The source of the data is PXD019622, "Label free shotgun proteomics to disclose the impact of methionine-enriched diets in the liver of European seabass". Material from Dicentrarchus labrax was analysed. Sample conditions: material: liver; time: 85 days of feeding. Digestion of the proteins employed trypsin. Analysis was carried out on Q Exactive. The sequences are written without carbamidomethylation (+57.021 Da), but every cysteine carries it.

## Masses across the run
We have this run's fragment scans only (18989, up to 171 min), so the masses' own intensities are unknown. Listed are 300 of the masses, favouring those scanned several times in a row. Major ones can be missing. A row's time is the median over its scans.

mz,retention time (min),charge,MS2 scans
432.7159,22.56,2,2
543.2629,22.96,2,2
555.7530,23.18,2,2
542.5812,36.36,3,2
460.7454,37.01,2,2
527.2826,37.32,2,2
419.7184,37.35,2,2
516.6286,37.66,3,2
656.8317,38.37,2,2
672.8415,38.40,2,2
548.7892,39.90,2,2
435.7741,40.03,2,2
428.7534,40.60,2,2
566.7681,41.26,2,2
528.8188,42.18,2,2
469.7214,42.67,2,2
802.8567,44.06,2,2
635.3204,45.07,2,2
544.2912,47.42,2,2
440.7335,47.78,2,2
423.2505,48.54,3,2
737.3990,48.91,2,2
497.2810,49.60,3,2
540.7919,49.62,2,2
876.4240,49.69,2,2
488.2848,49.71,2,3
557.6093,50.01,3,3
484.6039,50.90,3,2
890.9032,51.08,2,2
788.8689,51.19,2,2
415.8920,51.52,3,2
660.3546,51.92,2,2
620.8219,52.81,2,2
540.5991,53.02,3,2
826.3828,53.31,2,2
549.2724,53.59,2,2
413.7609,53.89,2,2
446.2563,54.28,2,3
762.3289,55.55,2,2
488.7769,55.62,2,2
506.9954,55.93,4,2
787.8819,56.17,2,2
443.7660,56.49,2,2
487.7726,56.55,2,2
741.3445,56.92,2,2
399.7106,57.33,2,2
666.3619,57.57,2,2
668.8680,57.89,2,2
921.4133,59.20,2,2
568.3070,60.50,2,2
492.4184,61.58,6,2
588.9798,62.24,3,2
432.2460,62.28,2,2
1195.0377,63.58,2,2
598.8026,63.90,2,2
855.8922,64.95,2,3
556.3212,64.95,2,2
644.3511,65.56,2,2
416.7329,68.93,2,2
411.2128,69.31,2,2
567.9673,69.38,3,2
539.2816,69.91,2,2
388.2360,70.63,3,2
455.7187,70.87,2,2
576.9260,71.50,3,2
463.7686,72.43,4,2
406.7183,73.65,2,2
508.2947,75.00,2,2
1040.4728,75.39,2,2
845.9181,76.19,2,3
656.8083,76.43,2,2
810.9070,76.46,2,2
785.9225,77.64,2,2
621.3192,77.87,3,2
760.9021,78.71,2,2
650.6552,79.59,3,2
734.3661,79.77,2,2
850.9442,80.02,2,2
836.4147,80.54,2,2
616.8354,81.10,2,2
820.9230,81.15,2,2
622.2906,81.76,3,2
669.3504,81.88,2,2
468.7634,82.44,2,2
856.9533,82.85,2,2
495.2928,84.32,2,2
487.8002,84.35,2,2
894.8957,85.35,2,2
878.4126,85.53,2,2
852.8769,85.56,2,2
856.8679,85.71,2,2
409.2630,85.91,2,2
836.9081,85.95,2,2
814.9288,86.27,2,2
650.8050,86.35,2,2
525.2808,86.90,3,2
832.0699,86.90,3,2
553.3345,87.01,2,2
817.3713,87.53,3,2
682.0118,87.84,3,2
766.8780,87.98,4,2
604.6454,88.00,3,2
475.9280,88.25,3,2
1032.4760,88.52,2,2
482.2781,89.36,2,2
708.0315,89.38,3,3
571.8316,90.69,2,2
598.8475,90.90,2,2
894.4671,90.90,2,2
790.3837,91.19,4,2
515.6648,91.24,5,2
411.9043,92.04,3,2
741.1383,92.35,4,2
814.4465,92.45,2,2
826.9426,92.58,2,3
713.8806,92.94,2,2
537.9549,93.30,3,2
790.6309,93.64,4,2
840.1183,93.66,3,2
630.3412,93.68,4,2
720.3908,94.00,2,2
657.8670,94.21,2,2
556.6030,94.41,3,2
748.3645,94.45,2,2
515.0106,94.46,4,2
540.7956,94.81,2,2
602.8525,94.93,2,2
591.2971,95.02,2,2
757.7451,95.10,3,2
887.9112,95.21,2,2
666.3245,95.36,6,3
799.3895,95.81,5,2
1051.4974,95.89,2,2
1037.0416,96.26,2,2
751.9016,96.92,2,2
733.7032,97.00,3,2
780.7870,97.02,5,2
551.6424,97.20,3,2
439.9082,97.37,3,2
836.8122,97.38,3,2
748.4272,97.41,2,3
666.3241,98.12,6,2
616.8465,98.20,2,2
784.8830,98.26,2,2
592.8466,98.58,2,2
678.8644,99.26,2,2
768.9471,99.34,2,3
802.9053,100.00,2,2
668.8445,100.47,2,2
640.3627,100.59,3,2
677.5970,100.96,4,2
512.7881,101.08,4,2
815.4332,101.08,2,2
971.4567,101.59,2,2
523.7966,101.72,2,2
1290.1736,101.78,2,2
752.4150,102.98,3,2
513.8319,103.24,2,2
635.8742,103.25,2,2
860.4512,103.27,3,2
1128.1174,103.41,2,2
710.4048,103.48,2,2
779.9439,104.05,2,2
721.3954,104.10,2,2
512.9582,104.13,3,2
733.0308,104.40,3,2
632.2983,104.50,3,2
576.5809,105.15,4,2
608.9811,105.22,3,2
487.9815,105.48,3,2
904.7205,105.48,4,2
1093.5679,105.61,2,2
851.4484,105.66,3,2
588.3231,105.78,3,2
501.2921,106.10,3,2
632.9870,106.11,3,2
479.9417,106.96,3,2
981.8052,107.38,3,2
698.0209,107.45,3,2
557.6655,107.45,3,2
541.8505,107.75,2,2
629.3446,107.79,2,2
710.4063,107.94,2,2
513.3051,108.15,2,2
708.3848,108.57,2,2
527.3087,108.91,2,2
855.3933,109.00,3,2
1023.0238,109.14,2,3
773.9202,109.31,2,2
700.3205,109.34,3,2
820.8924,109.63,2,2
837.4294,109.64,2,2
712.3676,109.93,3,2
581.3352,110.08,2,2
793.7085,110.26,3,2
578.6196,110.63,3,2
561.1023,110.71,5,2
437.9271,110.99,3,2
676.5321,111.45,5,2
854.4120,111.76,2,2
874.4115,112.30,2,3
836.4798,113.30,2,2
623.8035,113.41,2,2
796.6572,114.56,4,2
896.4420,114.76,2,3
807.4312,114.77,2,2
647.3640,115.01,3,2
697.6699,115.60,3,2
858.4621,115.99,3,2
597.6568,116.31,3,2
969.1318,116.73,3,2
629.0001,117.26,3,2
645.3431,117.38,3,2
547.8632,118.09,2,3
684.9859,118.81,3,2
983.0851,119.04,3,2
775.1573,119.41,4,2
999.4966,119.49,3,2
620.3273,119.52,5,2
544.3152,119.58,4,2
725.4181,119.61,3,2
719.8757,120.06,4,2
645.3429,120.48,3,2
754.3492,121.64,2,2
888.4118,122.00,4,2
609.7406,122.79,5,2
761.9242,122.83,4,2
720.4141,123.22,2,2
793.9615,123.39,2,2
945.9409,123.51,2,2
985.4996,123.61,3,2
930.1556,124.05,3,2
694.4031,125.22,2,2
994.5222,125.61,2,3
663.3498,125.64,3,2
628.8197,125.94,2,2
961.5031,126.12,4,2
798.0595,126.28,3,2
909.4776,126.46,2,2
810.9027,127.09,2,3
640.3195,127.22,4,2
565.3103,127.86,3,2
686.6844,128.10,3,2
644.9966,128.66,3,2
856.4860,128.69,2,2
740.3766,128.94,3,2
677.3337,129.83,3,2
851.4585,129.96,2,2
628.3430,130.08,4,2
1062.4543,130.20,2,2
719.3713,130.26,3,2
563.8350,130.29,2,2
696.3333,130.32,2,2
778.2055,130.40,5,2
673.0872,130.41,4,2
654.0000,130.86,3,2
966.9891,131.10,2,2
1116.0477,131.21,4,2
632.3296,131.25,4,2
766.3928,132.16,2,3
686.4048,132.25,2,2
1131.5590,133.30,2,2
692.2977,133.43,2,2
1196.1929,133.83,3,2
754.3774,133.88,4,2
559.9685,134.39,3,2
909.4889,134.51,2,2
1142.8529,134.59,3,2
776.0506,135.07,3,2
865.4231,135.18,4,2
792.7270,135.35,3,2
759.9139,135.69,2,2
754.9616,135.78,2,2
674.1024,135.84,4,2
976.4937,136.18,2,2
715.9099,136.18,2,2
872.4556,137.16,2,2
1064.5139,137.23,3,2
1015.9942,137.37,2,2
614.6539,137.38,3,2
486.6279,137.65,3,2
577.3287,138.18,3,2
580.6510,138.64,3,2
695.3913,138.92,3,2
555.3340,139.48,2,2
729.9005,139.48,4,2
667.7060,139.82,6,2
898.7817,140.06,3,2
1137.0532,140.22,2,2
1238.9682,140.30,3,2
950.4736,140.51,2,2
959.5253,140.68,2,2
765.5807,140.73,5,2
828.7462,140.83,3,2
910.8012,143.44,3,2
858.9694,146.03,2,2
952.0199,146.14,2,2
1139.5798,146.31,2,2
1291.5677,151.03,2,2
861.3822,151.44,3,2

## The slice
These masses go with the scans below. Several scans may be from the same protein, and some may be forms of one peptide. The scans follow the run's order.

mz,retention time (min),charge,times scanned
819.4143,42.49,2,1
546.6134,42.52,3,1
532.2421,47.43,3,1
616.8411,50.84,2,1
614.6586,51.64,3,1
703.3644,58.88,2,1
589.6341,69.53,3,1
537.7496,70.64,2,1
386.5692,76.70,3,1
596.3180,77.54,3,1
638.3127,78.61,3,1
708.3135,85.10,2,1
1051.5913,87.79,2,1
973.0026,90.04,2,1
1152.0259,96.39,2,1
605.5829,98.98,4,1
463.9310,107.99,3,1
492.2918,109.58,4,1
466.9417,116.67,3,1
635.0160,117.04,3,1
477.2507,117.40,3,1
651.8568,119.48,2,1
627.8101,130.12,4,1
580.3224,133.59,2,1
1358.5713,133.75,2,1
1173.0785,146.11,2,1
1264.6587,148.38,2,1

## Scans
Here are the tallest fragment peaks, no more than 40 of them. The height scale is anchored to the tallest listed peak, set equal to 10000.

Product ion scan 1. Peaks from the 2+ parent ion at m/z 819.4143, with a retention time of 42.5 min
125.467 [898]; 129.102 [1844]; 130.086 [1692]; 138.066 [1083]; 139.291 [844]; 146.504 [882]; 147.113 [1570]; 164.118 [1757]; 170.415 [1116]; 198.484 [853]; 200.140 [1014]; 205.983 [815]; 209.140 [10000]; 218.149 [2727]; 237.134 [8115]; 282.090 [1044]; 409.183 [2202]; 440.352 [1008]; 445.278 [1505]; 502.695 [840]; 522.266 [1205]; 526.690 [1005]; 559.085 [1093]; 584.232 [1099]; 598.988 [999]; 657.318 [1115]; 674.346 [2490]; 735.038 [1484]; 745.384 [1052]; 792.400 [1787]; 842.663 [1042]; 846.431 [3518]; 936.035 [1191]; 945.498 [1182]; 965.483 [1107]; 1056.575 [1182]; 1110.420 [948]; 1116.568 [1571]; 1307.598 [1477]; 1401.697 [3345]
Peptide: HVGDLGNVTAGGDNIAK
Chance of being right: 99%
Protein: Superoxide dismutase [Cu-Zn] (sod1, A0A8P4KCX6)
Fragment annotation:
mz,ion
147.11,y1
218.15,y2
445.28,y4
674.35,y7
745.38,y8
846.43,y9
945.50,y10
1116.57,y12
1401.70,y15
237.13,b2
409.18,b4
522.27,b5
792.40,b8
1307.60,b14
129.10,y1-H2O
130.09,y1-NH3
200.14,y2-H2O
657.32,y7-NH3
209.14,a2

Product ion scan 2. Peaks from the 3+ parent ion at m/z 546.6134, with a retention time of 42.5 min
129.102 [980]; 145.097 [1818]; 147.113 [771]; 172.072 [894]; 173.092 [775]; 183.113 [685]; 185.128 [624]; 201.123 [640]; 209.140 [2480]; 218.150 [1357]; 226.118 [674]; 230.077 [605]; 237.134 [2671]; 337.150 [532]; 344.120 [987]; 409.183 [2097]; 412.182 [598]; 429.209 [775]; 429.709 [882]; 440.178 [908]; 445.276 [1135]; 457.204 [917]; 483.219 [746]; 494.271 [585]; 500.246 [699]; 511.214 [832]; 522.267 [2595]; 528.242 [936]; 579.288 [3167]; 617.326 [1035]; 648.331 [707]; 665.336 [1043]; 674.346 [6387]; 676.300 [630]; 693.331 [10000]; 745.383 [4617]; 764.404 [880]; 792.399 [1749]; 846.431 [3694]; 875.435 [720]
The same neutral mass as scan 1, in a different charge state and at about the same time. Shared peaks include scan 1's b5, b8, y1, y2, y4, y7, y8 and y9.
Peptide: HVGDLGNVTAGGDNIAK
Chance of being right: 99%
Protein: Superoxide dismutase [Cu-Zn] (sod1, A0A8P4KCX6)
Fragment annotation:
mz,ion
147.11,y1
218.15,y2
445.28,y4
617.33,y6
674.35,y7
745.38,y8
846.43,y9
237.13,b2
409.18,b4
522.27,b5
579.29,b6
693.33,b7
792.40,b8
129.10,y1-H2O
201.12,y2-NH3
676.30,b7-NH3
875.44,b9-H2O
209.14,a2
494.27,a5
665.34,a7
764.40,a8
145.10,TA-CO internal
172.07,GN internal
173.09,TA internal
185.13,IA internal
230.08,DN internal
344.12,GGDN internal

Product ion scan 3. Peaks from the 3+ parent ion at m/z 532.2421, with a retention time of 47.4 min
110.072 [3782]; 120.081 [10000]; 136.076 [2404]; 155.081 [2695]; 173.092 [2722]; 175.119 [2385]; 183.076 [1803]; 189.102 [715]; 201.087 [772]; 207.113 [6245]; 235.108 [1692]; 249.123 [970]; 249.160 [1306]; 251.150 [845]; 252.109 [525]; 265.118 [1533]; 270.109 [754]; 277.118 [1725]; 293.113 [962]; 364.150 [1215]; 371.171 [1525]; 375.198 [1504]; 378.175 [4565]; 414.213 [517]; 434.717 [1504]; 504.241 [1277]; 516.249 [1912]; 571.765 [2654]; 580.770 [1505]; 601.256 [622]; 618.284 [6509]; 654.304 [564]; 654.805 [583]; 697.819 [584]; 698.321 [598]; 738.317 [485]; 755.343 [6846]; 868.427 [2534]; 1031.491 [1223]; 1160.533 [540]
Peptide: EASFEYLHNEAER
Chance of being right: 99%
Protein: acetyl-CoA carboxylase (acaca, A0A8C4HG19)
Fragment annotation:
mz,ion
175.12,y1
375.20,y3
504.24,y4
618.28,y5
755.34,y6
378.18,y6++
868.43,y7
434.72,y7++
1031.49,y8
516.25,y8++
1160.53,y9
580.77,y9++
654.30,y10++
697.82,y11++
201.09,b2
601.26,y5-NH3
738.32,y6-NH3
571.77,y9-H2O++
183.08,b2-H2O
270.11,b3-H2O
173.09,a2
207.11,SF-CO internal
235.11,SF internal
249.12,FE-CO internal
251.15,LH internal
252.11,HN internal
265.12,EY-CO internal
277.12,FE internal
293.11,EY internal
364.15,SFE internal
414.21,YLH internal
110.07,imm(H)
120.08,imm(F)
136.08,imm(Y)
654.81,y10++ iso1
698.32,y11++ iso1

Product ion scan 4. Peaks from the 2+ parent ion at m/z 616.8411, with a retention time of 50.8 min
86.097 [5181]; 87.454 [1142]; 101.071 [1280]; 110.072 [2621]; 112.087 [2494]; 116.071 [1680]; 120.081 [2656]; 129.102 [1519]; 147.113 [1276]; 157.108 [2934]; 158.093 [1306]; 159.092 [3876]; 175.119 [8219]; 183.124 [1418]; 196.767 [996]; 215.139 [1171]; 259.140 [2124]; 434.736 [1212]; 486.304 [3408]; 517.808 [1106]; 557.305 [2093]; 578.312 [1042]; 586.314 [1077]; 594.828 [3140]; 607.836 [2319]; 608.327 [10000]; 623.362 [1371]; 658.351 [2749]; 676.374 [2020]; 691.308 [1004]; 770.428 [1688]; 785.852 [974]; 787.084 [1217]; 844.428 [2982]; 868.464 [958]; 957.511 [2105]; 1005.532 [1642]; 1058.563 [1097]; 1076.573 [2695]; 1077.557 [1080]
Peptide: RATVETWLTR
Chance of being right: 99%
Protein: Signal transducer and activator of transcription (A0A8P4G957)
Fragment annotation:
mz,ion
175.12,y1
676.37,y5
1005.53,y8
1076.57,y9
557.31,b5
658.35,b6
844.43,b7
957.51,b8
1058.56,b9
157.11,y1-H2O
158.09,y1-NH3
259.14,y2-NH3
607.84,precursor-H2O++
608.33,precursor-NH3++
215.14,LT internal
86.10,imm(L/I)
112.09,imm(R-NH3)
159.09,imm(W)

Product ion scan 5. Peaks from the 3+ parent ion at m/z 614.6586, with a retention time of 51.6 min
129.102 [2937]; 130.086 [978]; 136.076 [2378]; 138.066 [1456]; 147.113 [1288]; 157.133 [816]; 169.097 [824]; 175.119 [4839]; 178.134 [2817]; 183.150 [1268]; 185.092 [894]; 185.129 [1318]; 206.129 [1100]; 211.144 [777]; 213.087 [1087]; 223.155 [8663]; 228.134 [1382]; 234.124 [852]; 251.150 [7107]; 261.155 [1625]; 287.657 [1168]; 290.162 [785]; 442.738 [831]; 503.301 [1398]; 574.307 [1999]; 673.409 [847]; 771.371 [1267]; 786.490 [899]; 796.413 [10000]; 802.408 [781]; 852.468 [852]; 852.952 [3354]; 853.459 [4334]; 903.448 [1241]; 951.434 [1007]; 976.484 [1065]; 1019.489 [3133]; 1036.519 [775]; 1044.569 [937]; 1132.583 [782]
Peptide: HLGAVNTITFVDENRR
Chance of being right: 90%
Protein: Pre-mRNA-processing factor 17 (cdc40, A0A8C4EX37)
Fragment annotation:
mz,ion
175.12,y1
574.31,y4
287.66,y4++
1036.52,y8
796.41,y14++
852.95,y15++
251.15,b2
771.37,y6-NH3
1019.49,y8-NH3
1132.58,y9-NH3
290.16,b3-H2O
223.16,a2
228.13,GAV internal
853.46,y15++ iso1

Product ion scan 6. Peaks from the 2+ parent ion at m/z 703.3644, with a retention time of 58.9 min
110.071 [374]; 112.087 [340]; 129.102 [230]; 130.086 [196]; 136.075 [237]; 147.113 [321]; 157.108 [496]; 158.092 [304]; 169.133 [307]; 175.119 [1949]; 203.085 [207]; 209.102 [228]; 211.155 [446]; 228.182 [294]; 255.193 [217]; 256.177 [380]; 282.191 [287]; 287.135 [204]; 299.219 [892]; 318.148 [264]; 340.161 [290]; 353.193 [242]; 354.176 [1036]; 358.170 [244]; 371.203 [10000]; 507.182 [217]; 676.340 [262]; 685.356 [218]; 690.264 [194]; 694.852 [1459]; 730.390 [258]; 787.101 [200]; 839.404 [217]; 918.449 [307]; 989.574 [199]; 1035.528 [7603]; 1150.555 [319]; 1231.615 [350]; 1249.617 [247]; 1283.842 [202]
Peptide: RVDPVYMGLAER
Chance of being right: 99%
Protein: acetyl-CoA carboxylase (acaca, A0A8C4HG19)
Fragment annotation:
mz,ion
175.12,y1
676.34,y6
839.40,y7
1035.53,y9
1150.56,y10
1249.62,y11
256.18,b2
371.20,b3
730.39,b6
918.45,b8
1231.62,b11
157.11,y1-H2O
158.09,y1-NH3
287.14,y2-NH3
358.17,y3-NH3
353.19,b3-H2O
354.18,b3-NH3
228.18,a2
694.85,precursor-NH3++
112.09,imm(R-NH3)
136.08,imm(Y)

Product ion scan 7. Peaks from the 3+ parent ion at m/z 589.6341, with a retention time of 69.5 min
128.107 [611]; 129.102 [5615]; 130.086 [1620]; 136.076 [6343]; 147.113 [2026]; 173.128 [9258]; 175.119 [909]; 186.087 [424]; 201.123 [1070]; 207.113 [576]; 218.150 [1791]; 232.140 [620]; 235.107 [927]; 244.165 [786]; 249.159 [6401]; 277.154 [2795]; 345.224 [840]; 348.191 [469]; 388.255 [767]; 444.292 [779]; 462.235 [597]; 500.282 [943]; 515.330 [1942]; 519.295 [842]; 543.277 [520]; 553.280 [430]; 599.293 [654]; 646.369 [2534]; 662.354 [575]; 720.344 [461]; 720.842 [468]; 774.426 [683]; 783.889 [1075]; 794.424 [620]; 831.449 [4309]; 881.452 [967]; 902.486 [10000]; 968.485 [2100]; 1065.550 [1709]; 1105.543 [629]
Peptide: SIKDFAHSSFQMGLAK
Chance of being right: 99%
Protein: Isocitrate dehydrogenase [NADP] (idh1, A0A8C4IYQ0)
Fragment annotation:
mz,ion
147.11,y1
218.15,y2
388.26,y4
519.30,y5
794.42,y7
881.45,y8
968.49,y9
1105.54,y10
553.28,y10++
783.89,y14++
201.12,b2
662.35,b6
129.10,y1-H2O
130.09,y1-NH3
173.13,a2
462.24,KDFA internal
Probably co-isolated: IYAGQMAVLGR (2+, m/z 589.82): y1 175.12, y2 232.14, b2 277.15, y3 345.22, b3 348.19, y4 444.29, y5 515.33, y6 646.37, y7 774.43, y8 831.45, y9 902.49, y10 1065.55

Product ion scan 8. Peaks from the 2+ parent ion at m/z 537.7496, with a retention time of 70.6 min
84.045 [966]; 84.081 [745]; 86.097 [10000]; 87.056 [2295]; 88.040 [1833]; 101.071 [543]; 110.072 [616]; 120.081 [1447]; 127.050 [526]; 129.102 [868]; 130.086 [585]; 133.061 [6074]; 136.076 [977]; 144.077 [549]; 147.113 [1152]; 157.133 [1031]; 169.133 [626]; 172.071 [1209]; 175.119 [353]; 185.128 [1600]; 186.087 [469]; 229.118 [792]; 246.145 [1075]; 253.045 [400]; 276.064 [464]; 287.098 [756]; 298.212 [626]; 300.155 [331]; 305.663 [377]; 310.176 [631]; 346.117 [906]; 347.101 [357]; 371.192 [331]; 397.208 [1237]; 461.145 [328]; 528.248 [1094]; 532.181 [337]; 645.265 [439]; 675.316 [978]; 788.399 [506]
Peptide: NGDLFMSYK
Chance of being right: 99%
Protein: 5'-nucleotidase, cytosolic IIb (nt5c2b, A0A8C4IGP8)
Fragment annotation:
mz,ion
147.11,y1
310.18,y2
397.21,y3
528.25,y4
675.32,y5
788.40,y6
172.07,b2
287.10,b3
129.10,y1-H2O
130.09,y1-NH3
87.06,a1
144.08,a2
229.12,DL internal
84.08,imm(K-NH3)
86.10,imm(L/I)
88.04,imm(D)
120.08,imm(F)
136.08,imm(Y)

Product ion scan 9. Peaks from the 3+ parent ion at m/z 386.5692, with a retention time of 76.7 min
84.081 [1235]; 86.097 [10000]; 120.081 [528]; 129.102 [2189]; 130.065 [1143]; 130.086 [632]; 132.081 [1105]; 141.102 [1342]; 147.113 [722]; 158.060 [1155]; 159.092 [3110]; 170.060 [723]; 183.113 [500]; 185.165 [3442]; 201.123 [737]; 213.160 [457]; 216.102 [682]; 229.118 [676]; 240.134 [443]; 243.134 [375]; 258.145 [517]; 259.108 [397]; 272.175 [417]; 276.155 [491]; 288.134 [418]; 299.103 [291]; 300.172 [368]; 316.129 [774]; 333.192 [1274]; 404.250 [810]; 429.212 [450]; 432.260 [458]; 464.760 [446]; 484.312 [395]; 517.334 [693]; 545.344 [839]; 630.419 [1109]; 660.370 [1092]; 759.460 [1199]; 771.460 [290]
Peptide: VIWELIKEK
Chance of being right: 99%
Protein: Isocitrate dehydrogenase [NADP] (idh1, A0A8C4IYQ0)
Fragment annotation:
mz,ion
147.11,y1
276.16,y2
404.25,y3
517.33,y4
630.42,y5
759.46,y6
213.16,b2
129.10,y1-H2O
130.09,y1-NH3
258.15,y2-H2O
464.76,y7-NH3++
185.17,a2
243.13,EL internal
272.18,IW-CO internal
288.13,WE-CO internal
300.17,IW internal
316.13,WE internal
429.21,IWE internal
484.31,ELIK internal
84.08,imm(K-NH3)
86.10,imm(L/I)
159.09,imm(W)

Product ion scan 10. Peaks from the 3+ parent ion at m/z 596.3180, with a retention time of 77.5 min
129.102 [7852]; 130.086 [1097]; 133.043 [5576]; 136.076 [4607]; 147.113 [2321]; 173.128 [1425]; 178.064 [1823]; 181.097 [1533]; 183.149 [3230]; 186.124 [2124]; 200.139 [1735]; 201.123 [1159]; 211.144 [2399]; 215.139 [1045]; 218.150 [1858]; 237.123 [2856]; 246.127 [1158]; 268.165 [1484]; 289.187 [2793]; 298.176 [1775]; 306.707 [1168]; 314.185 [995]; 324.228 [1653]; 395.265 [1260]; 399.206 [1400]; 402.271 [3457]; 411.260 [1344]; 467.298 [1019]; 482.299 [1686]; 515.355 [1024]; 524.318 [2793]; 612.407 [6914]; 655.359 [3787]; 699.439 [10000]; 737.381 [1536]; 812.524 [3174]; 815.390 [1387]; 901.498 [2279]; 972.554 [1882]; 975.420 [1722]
Peptide: AGKPLGMCCISPILAAK
Chance of being right: 99%
Protein: Si:ch211-153b23.5 (A0A8C4EHH5)
Fragment annotation:
mz,ion
147.11,y1
218.15,y2
289.19,y3
402.27,y4
515.36,y5
612.41,y6
306.71,y6++
699.44,y7
812.52,y8
972.55,y9
467.30,b5
524.32,b6
655.36,b7
815.39,b8
975.42,b9
129.10,y1-H2O
130.09,y1-NH3
200.14,y2-H2O
201.12,y2-NH3
183.15,PL-CO internal
186.12,GK internal
211.14,PL internal
268.17,PLG internal
298.18,ISP internal
324.23,PIL internal
395.27,PILA internal
399.21,PLGM internal
411.26,ISPI internal
133.04,imm(C(cam))

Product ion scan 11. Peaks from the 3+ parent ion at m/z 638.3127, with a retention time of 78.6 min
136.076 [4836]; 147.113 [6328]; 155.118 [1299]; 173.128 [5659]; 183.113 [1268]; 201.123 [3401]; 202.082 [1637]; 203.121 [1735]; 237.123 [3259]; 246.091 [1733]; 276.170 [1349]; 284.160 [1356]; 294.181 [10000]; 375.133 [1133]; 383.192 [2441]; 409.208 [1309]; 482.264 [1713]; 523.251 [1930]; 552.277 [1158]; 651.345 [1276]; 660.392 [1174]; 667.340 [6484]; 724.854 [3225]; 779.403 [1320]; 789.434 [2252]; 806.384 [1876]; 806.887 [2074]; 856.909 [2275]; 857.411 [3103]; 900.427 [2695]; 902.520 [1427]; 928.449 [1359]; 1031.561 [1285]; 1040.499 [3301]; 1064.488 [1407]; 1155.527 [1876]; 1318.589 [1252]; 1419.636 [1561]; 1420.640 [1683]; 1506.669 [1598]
Peptide: LSTYDIRPDETVNDFK
Chance of being right: 99%
Protein: ISG15 ubiquitin like modifier (LOC127375864, A0A8P4KRP9)
Fragment annotation:
mz,ion
147.11,y1
294.18,y2
409.21,y3
523.25,y4
1064.49,y9
667.34,y11++
724.85,y12++
806.38,y13++
856.91,y14++
900.43,y15++
201.12,b2
276.17,y2-H2O
183.11,b2-H2O
284.16,b3-H2O
173.13,a2
136.08,imm(Y)
806.89,y13++ iso1
857.41,y14++ iso1

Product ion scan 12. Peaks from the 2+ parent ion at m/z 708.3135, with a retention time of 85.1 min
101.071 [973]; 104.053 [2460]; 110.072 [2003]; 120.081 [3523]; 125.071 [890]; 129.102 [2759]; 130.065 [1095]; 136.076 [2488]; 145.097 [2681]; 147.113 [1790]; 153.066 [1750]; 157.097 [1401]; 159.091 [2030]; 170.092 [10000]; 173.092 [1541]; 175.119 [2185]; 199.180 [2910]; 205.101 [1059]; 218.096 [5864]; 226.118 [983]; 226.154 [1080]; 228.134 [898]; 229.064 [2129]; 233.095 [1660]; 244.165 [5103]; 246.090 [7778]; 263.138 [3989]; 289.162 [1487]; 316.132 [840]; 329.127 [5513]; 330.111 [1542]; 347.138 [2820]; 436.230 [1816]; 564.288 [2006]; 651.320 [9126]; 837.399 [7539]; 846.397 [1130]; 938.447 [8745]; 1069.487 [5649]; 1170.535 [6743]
Peptide: NMTMTWSQFNR
Chance of being right: 99%
Protein: Signal transducer and activator of transcription (A0A8P4G957)
Fragment annotation:
mz,ion
175.12,y1
289.16,y2
436.23,y3
564.29,y4
651.32,y5
837.40,y6
938.45,y7
1069.49,y8
1170.54,y9
246.09,b2
347.14,b3
229.06,b2-NH3
329.13,b3-H2O
330.11,b3-NH3
218.10,a2
205.10,MT-CO internal
233.10,MT internal
101.07,imm(Q)
104.05,imm(M)
120.08,imm(F)
159.09,imm(W)

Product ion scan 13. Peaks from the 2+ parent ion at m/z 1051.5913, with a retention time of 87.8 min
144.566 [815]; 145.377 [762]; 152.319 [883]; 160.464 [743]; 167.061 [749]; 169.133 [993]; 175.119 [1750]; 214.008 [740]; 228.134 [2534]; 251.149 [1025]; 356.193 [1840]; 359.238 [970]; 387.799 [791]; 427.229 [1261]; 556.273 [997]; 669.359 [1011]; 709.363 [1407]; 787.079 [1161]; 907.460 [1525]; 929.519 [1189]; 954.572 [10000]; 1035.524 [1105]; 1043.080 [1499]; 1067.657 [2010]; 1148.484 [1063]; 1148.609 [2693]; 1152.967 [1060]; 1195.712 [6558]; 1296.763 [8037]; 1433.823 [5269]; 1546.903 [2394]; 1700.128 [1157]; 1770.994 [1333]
Peptide: VQQAELHTGALPSIQAVALR
Chance of being right: 99%
Protein: acetyl-CoA carboxylase (acaca, A0A8C4HG19)
Fragment annotation:
mz,ion
175.12,y1
359.24,y3
954.57,y9
1067.66,y10
1195.71,y12
1296.76,y13
1433.82,y14
1546.90,y15
228.13,b2
356.19,b3
427.23,b4
556.27,b5
669.36,b6
907.46,b8
1035.52,b10
1148.61,b11
929.52,y18-NH3++
1043.08,precursor-NH3++
251.15,LH internal

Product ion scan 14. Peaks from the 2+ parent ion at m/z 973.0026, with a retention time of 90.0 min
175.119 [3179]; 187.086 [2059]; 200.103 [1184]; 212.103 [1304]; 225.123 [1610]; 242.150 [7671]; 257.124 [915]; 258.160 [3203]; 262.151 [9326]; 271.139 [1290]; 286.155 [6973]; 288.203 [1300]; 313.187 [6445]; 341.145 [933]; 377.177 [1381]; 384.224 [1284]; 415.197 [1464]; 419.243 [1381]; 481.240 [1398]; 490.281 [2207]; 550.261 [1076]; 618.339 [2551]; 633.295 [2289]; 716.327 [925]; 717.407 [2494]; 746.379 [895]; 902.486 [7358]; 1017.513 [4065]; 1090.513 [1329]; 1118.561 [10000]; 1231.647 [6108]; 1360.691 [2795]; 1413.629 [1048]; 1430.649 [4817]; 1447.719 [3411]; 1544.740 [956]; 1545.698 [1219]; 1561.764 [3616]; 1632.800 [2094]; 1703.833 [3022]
Peptide: IQAANSELTDGQVQAMLR
Chance of being right: 90%
Protein: acetyl-CoA carboxylase (acaca, A0A8C4HG19)
Fragment annotation:
mz,ion
175.12,y1
288.20,y2
419.24,y3
490.28,y4
618.34,y5
717.41,y6
902.49,y8
1017.51,y9
1118.56,y10
1231.65,y11
1360.69,y12
1447.72,y13
1561.76,y14
1632.80,y15
1703.83,y16
242.15,b2
313.19,b3
384.22,b4
1544.74,y14-NH3
225.12,b2-NH3
481.24,b5-NH3
200.10,QA internal
257.12,AAN internal
271.14,QAA internal

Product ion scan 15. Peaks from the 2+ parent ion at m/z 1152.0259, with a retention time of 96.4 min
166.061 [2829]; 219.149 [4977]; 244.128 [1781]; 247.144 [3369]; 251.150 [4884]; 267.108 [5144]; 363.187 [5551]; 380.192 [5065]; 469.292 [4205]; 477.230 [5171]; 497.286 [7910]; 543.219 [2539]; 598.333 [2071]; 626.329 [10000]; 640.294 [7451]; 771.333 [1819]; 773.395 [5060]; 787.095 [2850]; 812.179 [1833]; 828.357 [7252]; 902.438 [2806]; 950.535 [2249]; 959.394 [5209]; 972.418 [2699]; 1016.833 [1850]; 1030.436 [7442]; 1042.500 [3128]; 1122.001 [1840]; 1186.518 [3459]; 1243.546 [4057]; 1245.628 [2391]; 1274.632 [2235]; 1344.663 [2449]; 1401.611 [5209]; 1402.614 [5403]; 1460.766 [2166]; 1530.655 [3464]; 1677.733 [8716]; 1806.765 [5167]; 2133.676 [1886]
Peptide: FVIHEFEGTGGVAMGMYNTDK
Chance of being right: 99%
Protein: Isocitrate dehydrogenase [NADP] (idh1, A0A8C4IYQ0)
Fragment annotation:
mz,ion
363.19,y3
477.23,y4
640.29,y5
771.33,y6
828.36,y7
959.39,y8
1030.44,y9
1186.52,y11
1243.55,y12
1401.61,y14
1530.66,y15
1677.73,y16
1806.77,y17
972.42,y18++
247.14,b2
497.29,b4
626.33,b5
773.40,b6
902.44,b7
1344.66,b13
244.13,y2-H2O
1042.50,b9-H2O
219.15,a2
469.29,a4
598.33,a5
251.15,IH internal
267.11,HE internal
380.19,IHE internal
543.22,HEFE internal
1402.61,y14 iso1

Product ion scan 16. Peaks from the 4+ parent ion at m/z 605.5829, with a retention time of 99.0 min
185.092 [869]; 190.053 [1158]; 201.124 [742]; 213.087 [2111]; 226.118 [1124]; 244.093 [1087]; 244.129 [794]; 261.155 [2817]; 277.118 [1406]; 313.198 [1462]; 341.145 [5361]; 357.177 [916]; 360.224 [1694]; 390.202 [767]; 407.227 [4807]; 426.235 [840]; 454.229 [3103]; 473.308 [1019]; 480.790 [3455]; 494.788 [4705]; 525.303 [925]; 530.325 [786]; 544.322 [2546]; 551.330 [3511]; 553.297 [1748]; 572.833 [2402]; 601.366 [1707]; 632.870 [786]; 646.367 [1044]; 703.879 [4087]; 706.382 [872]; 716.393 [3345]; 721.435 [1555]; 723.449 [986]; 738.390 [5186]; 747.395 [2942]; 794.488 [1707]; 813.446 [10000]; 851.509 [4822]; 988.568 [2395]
Peptide: GVRPLSLAGHVGFDSLPDQLVNK
Chance of being right: 99%
Protein: Septin (septin10, A0A8C4DIX8)
Fragment annotation:
mz,ion
261.16,y2
360.22,y3
473.31,y4
601.37,y5
716.39,y6
813.45,y7
407.23,y7++
313.20,b3
723.45,b7
794.49,b8
851.51,b9
988.57,b10
494.79,b10++
544.32,b11++
572.83,b12++
646.37,b13++
703.88,b14++
747.40,b15++
244.13,y2-NH3
738.39,b15-H2O++
185.09,PD-CO internal
201.12,LS internal
213.09,PD internal
244.09,DQ internal
341.15,PDQ internal
357.18,DQL internal
454.23,LPDQ internal
553.30,PDQLV internal

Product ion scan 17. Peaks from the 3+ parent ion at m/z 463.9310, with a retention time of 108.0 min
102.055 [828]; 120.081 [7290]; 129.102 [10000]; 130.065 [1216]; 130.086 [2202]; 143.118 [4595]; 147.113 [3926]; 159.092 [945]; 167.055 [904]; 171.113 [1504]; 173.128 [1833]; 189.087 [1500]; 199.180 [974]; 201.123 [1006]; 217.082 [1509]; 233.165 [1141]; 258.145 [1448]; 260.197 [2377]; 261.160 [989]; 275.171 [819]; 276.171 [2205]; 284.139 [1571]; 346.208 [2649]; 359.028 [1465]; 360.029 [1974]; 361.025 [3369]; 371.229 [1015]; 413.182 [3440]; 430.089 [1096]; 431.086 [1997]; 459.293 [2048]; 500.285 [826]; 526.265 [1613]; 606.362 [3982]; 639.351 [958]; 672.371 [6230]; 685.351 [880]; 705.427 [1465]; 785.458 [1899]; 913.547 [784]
Peptide: GLSAENLVFLAQK
Chance of being right: 99%
Protein: Signal transducer and activator of transcription (A0A8P4G957)
Fragment annotation:
mz,ion
147.11,y1
275.17,y2
346.21,y3
459.29,y4
606.36,y5
705.43,y6
171.11,b2
258.15,b3
685.35,b7
129.10,y1-H2O
130.09,y1-NH3
143.12,a2
102.06,imm(E)
120.08,imm(F)

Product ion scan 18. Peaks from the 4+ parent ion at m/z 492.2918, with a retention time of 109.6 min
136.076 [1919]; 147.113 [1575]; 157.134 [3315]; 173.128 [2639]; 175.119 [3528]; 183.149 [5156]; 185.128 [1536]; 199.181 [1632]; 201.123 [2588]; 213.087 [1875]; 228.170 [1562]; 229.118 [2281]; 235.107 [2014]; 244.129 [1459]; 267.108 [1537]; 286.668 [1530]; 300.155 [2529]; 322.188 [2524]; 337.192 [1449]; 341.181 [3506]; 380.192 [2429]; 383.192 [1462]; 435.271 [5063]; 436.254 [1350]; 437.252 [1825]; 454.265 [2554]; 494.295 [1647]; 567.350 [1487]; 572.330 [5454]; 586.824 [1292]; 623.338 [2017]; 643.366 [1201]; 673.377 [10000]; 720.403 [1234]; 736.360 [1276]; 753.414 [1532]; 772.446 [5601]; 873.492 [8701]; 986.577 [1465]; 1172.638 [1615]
Peptide: KVPDKLLDALTVTHLFR
Chance of being right: 99%
Protein: a variant or close relative of Proteasome subunit alpha type (LOC127368311, A0A8P4GGS9)
Fragment annotation:
mz,ion
175.12,y1
322.19,y2
435.27,y3
572.33,y4
286.67,y4++
673.38,y5
337.19,y5++
772.45,y6
873.49,y7
437.25,y7++
986.58,y8
1172.64,y10
586.82,y10++
643.37,y11++
228.17,b2
157.13,AL-CO internal
173.13,TV-CO internal
185.13,AL internal
201.12,TV internal
213.09,PD internal
229.12,LD internal
244.13,DK internal
300.16,LDA internal
341.18,PDK internal
454.27,PDKL internal
567.35,PDKLL internal

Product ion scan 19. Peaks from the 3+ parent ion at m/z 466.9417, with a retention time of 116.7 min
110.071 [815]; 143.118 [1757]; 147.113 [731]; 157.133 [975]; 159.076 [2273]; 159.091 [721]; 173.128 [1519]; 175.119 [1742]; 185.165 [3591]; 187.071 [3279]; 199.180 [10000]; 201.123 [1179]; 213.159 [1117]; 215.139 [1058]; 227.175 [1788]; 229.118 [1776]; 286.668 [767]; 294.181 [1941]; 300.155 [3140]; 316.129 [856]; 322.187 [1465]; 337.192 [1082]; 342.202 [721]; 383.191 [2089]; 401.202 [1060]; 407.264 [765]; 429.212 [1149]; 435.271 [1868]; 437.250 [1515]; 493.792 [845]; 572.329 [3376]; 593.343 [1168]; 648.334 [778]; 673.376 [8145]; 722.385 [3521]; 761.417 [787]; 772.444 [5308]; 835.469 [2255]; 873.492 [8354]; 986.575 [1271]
Relative to scan 18, the neutral mass is about 567.33 Da lighter. Recurring here: scan 18's y4, y4++, y5, y5++, y6, y7, y7++ and y8.
Peptide: LLDALTVTHLFR
Chance of being right: 99%
Protein: a variant or close relative of Proteasome subunit alpha type (LOC127368311, A0A8P4GGS9)
Fragment annotation:
mz,ion
175.12,y1
322.19,y2
435.27,y3
572.33,y4
286.67,y4++
673.38,y5
337.19,y5++
772.44,y6
873.49,y7
437.25,y7++
986.58,y8
493.79,y8++
227.18,b2
342.20,b3
199.18,a2
159.08,DA-CO internal
173.13,TV-CO internal
187.07,DA internal
201.12,TV internal
215.14,LT internal
229.12,LD internal
300.16,LDA internal
401.20,DALT internal
110.07,imm(H)
Probably co-isolated: VLEWIFK (2+, m/z 467.77): y1 147.11, b2 213.16, y2 294.18, y3 407.26, y4 593.34, y5 722.39, y6 835.47

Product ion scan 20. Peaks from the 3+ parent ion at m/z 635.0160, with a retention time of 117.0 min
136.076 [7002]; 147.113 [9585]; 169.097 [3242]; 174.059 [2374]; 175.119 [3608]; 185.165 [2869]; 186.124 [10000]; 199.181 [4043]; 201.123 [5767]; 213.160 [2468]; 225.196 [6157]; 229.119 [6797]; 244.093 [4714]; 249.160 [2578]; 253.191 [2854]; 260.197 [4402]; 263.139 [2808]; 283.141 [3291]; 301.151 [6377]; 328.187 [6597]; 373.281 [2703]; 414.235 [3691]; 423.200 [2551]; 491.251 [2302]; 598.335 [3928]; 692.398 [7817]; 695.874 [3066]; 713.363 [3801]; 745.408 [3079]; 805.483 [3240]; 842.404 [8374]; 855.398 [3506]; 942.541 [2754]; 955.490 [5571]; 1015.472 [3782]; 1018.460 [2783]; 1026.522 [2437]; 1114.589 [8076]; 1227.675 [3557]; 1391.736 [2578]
Peptide: GKDIVYIGDHIFGDILK
Chance of being right: 99%
Protein: 5'-nucleotidase, cytosolic IIb (nt5c2b, A0A8C4IGP8)
Fragment annotation:
mz,ion
147.11,y1
260.20,y2
373.28,y3
692.40,y6
805.48,y7
942.54,y8
1114.59,y10
1227.68,y11
695.87,y12++
745.41,y13++
186.12,b2
301.15,b3
414.24,b4
169.10,b2-NH3
283.14,b3-H2O
185.17,IV-CO internal
201.12,DI-CO internal
213.16,IV internal
229.12,DI internal
263.14,VY internal
328.19,DIV internal
423.20,IGDH internal
491.25,DIVY internal
136.08,imm(Y)

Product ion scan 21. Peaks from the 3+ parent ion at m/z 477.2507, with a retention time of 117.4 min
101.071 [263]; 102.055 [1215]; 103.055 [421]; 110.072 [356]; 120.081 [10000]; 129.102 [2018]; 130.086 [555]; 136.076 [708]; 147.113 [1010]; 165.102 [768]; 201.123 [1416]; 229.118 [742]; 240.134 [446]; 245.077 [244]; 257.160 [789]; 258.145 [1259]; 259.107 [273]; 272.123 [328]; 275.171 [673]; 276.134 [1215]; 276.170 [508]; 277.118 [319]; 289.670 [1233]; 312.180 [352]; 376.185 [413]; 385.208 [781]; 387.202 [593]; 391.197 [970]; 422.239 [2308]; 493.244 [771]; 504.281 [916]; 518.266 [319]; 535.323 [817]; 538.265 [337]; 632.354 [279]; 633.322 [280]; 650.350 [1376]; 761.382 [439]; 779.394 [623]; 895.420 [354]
Peptide: FKDIFEDIFQK
Chance of being right: 99%
Protein: Isocitrate dehydrogenase [NADP] (idh2, A0A8P4K6J7)
Fragment annotation:
mz,ion
147.11,y1
275.17,y2
422.24,y3
535.32,y4
650.35,y5
779.39,y6
276.17,b2
391.20,b3
504.28,b4
895.42,b7
129.10,y1-H2O
130.09,y1-NH3
257.16,y2-H2O
258.15,y2-NH3
633.32,y5-NH3
761.38,y6-H2O
201.12,DI-CO internal
229.12,DI internal
245.08,ED internal
259.11,FE-H2O internal
276.13,FQ internal
277.12,FE internal
376.19,DIF internal
101.07,imm(Q)
102.06,imm(E)
120.08,imm(F)

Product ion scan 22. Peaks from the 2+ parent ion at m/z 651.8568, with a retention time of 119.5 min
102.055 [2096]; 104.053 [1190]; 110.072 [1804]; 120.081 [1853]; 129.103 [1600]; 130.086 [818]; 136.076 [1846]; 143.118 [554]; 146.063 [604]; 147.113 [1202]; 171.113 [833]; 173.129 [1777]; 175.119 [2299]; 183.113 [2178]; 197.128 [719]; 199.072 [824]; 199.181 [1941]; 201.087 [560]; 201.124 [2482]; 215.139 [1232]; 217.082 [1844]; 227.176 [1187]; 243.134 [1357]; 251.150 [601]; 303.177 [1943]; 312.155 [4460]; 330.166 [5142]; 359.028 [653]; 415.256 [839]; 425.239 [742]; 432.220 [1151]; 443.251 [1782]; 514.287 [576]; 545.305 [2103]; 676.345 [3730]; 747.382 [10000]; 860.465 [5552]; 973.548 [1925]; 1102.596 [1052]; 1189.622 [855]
Peptide: ISELIAMLEQR
Chance of being right: 99%
Protein: POF1B actin binding protein (pof1b, A0A8P4GFX7)
Fragment annotation:
mz,ion
175.12,y1
303.18,y2
432.22,y3
545.31,y4
676.35,y5
747.38,y6
860.47,y7
973.55,y8
1102.60,y9
1189.62,y10
201.12,b2
330.17,b3
443.25,b4
183.11,b2-H2O
312.16,b3-H2O
425.24,b4-H2O
173.13,a2
415.26,a4
199.07,SE-H2O internal
199.18,LI-CO internal
215.14,EL-CO internal
217.08,SE internal
227.18,LI internal
243.13,EL internal
102.06,imm(E)
104.05,imm(M)

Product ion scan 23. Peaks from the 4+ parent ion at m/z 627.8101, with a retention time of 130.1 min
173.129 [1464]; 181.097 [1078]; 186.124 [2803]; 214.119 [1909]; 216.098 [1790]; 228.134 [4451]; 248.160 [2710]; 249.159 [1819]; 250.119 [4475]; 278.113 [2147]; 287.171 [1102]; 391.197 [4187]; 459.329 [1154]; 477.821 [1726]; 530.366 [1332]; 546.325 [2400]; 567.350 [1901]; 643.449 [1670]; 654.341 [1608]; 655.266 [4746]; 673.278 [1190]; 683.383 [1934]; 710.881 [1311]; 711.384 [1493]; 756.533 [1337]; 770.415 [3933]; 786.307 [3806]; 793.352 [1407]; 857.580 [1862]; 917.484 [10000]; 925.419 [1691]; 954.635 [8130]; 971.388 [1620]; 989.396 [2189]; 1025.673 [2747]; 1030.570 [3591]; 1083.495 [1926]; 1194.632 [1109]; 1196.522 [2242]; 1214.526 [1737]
Peptide: EENKGDMANVLNYIFSHAQVTK
Chance of being right: 90%
Protein: acetyl-CoA carboxylase (acaca, A0A8C4HG19)
Fragment annotation:
mz,ion
248.16,y2
546.33,y5
683.38,y6
770.42,y7
917.48,y8
1030.57,y9
654.34,y11++
710.88,y12++
673.28,b6
989.40,b9
655.27,b6-H2O
786.31,b7-H2O
971.39,b9-H2O
186.12,KG internal
214.12,NV internal
228.13,LN internal
250.12,NY-CO internal
278.11,NY internal
391.20,LNY internal
711.38,y12++ iso1
Probably co-isolated: SAGVAFHSYYMASIAPTLLAALKK (4+, m/z 628.34): b3 216.10, y4 459.33, y5 530.37, y6 643.45, y7 756.53, y8 857.58, y9 954.64, y10 1025.67, b10 1083.50, b11 1214.53

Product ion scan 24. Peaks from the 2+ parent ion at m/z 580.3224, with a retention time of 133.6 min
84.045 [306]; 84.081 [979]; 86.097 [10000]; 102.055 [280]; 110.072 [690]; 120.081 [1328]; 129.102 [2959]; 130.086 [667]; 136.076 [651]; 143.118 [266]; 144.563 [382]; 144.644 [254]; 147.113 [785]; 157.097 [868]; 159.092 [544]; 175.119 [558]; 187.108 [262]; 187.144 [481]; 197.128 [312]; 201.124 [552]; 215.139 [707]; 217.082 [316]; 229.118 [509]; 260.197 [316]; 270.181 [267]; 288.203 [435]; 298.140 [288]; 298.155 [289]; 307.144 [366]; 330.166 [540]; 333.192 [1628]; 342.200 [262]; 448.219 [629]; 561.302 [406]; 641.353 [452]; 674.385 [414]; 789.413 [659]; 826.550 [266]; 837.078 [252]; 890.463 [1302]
Peptide: GVITDILDWK
Chance of being right: 99%
Protein: a variant or close relative of acetyl-CoA carboxylase (acaca, A0A8C4HG19)
Fragment annotation:
mz,ion
147.11,y1
333.19,y2
448.22,y3
561.30,y4
674.39,y5
789.41,y6
890.46,y7
157.10,b2
270.18,b3
130.09,y1-NH3
129.10,a2
187.14,IT-CO internal
197.13,IT-H2O internal
201.12,DI-CO internal
215.14,IT internal
217.08,TD internal
229.12,DI internal
330.17,ITD internal
342.20,DIL internal
84.08,imm(K-NH3)
86.10,imm(L/I)
159.09,imm(W)

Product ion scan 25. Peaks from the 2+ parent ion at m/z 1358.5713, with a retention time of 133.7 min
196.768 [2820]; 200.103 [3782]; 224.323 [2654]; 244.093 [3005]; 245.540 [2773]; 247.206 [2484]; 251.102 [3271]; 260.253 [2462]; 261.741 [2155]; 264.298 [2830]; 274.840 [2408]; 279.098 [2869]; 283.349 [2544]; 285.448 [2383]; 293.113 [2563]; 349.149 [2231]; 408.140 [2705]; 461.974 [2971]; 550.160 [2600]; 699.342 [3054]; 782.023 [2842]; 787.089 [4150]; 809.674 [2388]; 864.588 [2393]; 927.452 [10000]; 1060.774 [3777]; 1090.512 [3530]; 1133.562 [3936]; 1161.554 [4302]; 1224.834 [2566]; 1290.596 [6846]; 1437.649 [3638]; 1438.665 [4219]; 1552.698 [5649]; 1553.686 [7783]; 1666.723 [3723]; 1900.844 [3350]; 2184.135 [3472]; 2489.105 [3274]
Peptide: unassigned

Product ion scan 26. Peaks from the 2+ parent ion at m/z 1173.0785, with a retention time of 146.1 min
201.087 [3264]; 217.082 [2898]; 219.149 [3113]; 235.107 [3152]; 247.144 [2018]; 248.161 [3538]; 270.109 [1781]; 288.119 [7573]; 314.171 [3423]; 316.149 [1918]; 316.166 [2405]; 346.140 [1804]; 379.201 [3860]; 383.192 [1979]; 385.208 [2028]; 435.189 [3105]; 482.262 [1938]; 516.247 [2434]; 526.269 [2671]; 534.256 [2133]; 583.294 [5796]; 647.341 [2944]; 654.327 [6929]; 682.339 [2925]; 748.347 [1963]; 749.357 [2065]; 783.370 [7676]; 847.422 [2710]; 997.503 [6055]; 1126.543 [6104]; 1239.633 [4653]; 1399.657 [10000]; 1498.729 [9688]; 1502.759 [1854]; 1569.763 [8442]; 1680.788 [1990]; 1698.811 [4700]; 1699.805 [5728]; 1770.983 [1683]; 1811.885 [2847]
Peptide: VFSEALEAVCIETIEAGFMTK
Chance of being right: 99%
Protein: Isocitrate dehydrogenase [NADP] (idh1, A0A8C4IYQ0)
Fragment annotation:
mz,ion
248.16,y2
379.20,y3
526.27,y4
583.29,y5
654.33,y6
783.37,y7
997.50,y9
1126.54,y10
1239.63,y11
1399.66,y12
1498.73,y13
1569.76,y14
1698.81,y15
1811.89,y16
247.14,b2
534.26,b5
647.34,b6
847.42,b8
1680.79,y15-H2O
316.17,b3-H2O
516.25,b5-H2O
219.15,a2
201.09,EA internal
217.08,SE internal
235.11,FS internal
270.11,SEA-H2O internal
288.12,SEA internal
314.17,EAL internal
385.21,ALEA internal
435.19,FSEA internal
1699.81,y15 iso1

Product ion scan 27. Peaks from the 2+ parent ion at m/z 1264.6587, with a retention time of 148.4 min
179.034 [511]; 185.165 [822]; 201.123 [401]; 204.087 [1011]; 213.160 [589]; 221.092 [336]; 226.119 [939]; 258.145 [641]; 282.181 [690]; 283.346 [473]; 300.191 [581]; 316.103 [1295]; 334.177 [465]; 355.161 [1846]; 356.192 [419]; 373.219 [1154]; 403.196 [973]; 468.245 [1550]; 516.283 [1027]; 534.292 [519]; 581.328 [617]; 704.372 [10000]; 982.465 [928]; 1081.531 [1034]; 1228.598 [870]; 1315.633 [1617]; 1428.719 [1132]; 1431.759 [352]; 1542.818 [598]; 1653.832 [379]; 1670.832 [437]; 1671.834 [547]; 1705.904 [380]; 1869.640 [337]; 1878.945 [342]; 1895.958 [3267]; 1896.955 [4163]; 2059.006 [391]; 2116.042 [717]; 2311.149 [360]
Peptide: LVSIGYPQELLSFVYDPSFPTR
Chance of being right: 99%
Protein: 5'-nucleotidase, cytosolic IIb (nt5c2b, A0A8C4IGP8)
Fragment annotation:
mz,ion
373.22,y3
704.37,y6
982.47,y8
1081.53,y9
1228.60,y10
1315.63,y11
1428.72,y12
1670.83,y14
1895.96,y16
2059.01,y17
2116.04,y18
213.16,b2
300.19,b3
356.19,y3-NH3
1653.83,y14-NH3
1878.95,y16-NH3
282.18,b3-H2O
185.17,a2
201.12,SI internal
221.09,GY internal
226.12,PQ internal
258.15,SIG internal
334.18,IGY internal
355.16,PQE internal
468.25,PQEL internal
581.33,PQELL internal
1671.83,y14 iso1
1896.96,y16 iso1

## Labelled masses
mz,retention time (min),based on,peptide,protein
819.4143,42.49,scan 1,HVGDLGNVTAGGDNIAK,sod1
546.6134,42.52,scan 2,HVGDLGNVTAGGDNIAK,sod1
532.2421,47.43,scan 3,EASFEYLHNEAER,acaca
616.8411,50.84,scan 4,RATVETWLTR,Signal transducer and activator of transcription (A0A8P4G957)
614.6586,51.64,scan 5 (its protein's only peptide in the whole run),HLGAVNTITFVDENRR,cdc40 (rests on one peptide)
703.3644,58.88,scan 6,RVDPVYMGLAER,acaca
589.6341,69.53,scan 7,SIKDFAHSSFQMGLAK,idh1
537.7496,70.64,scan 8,NGDLFMSYK,nt5c2b
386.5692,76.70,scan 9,VIWELIKEK,idh1
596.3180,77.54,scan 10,AGKPLGMCCISPILAAK,Si:ch211-153b23.5 (A0A8C4EHH5)
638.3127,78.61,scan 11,LSTYDIRPDETVNDFK,ISG15 ubiquitin like modifier (A0A8P4KRP9)
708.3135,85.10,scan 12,NMTMTWSQFNR,Signal transducer and activator of transcription (A0A8P4G957)
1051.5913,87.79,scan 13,VQQAELHTGALPSIQAVALR,acaca
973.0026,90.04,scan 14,IQAANSELTDGQVQAMLR,acaca
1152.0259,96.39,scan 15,FVIHEFEGTGGVAMGMYNTDK,idh1
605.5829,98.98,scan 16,GVRPLSLAGHVGFDSLPDQLVNK,septin10
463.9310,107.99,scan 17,GLSAENLVFLAQK,Signal transducer and activator of transcription (A0A8P4G957)
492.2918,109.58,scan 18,KVPDKLLDALTVTHLFR,a variant or close relative of Proteasome subunit alpha type (A0A8P4GGS9)
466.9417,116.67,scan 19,LLDALTVTHLFR,a variant or close relative of Proteasome subunit alpha type (A0A8P4GGS9)
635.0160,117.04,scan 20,GKDIVYIGDHIFGDILK,nt5c2b
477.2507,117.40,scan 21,FKDIFEDIFQK,idh2
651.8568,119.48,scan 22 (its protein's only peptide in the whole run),ISELIAMLEQR,pof1b (rests on one peptide)
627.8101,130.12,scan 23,EENKGDMANVLNYIFSHAQVTK,acaca
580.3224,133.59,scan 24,GVITDILDWK,a variant or close relative of acaca
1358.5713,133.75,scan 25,unknown,-
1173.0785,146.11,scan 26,VFSEALEAVCIETIEAGFMTK,idh1
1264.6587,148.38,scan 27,LVSIGYPQELLSFVYDPSFPTR,nt5c2b

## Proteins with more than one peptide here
- Scans 3, 6, 13, 14, 23 and 24: 6 peptides of acetyl-CoA carboxylase (acaca, A0A8C4HG19) or of its close relatives.
- Scans 4, 12 and 17: 3 peptides of Signal transducer and activator of transcription (A0A8P4G957). These scans cover residues 212-221, 528-540 and 554-564 of its 787 residues.
- Scans 7, 9, 15 and 26: 4 peptides of Isocitrate dehydrogenase [NADP] (idh1, A0A8C4IYQ0). These scans cover residues 38-46, 183-219 and 370-390 of its 431 residues.
- Scans 8, 20 and 27: 3 peptides of 5'-nucleotidase, cytosolic IIb (nt5c2b, A0A8C4IGP8). These scans cover residues 109-130, 204-212 and 360-376 of its 595 residues.
- Scans 18 and 19: 2 peptides of Proteasome subunit alpha type (LOC127368311, A0A8P4GGS9) or of its close relatives.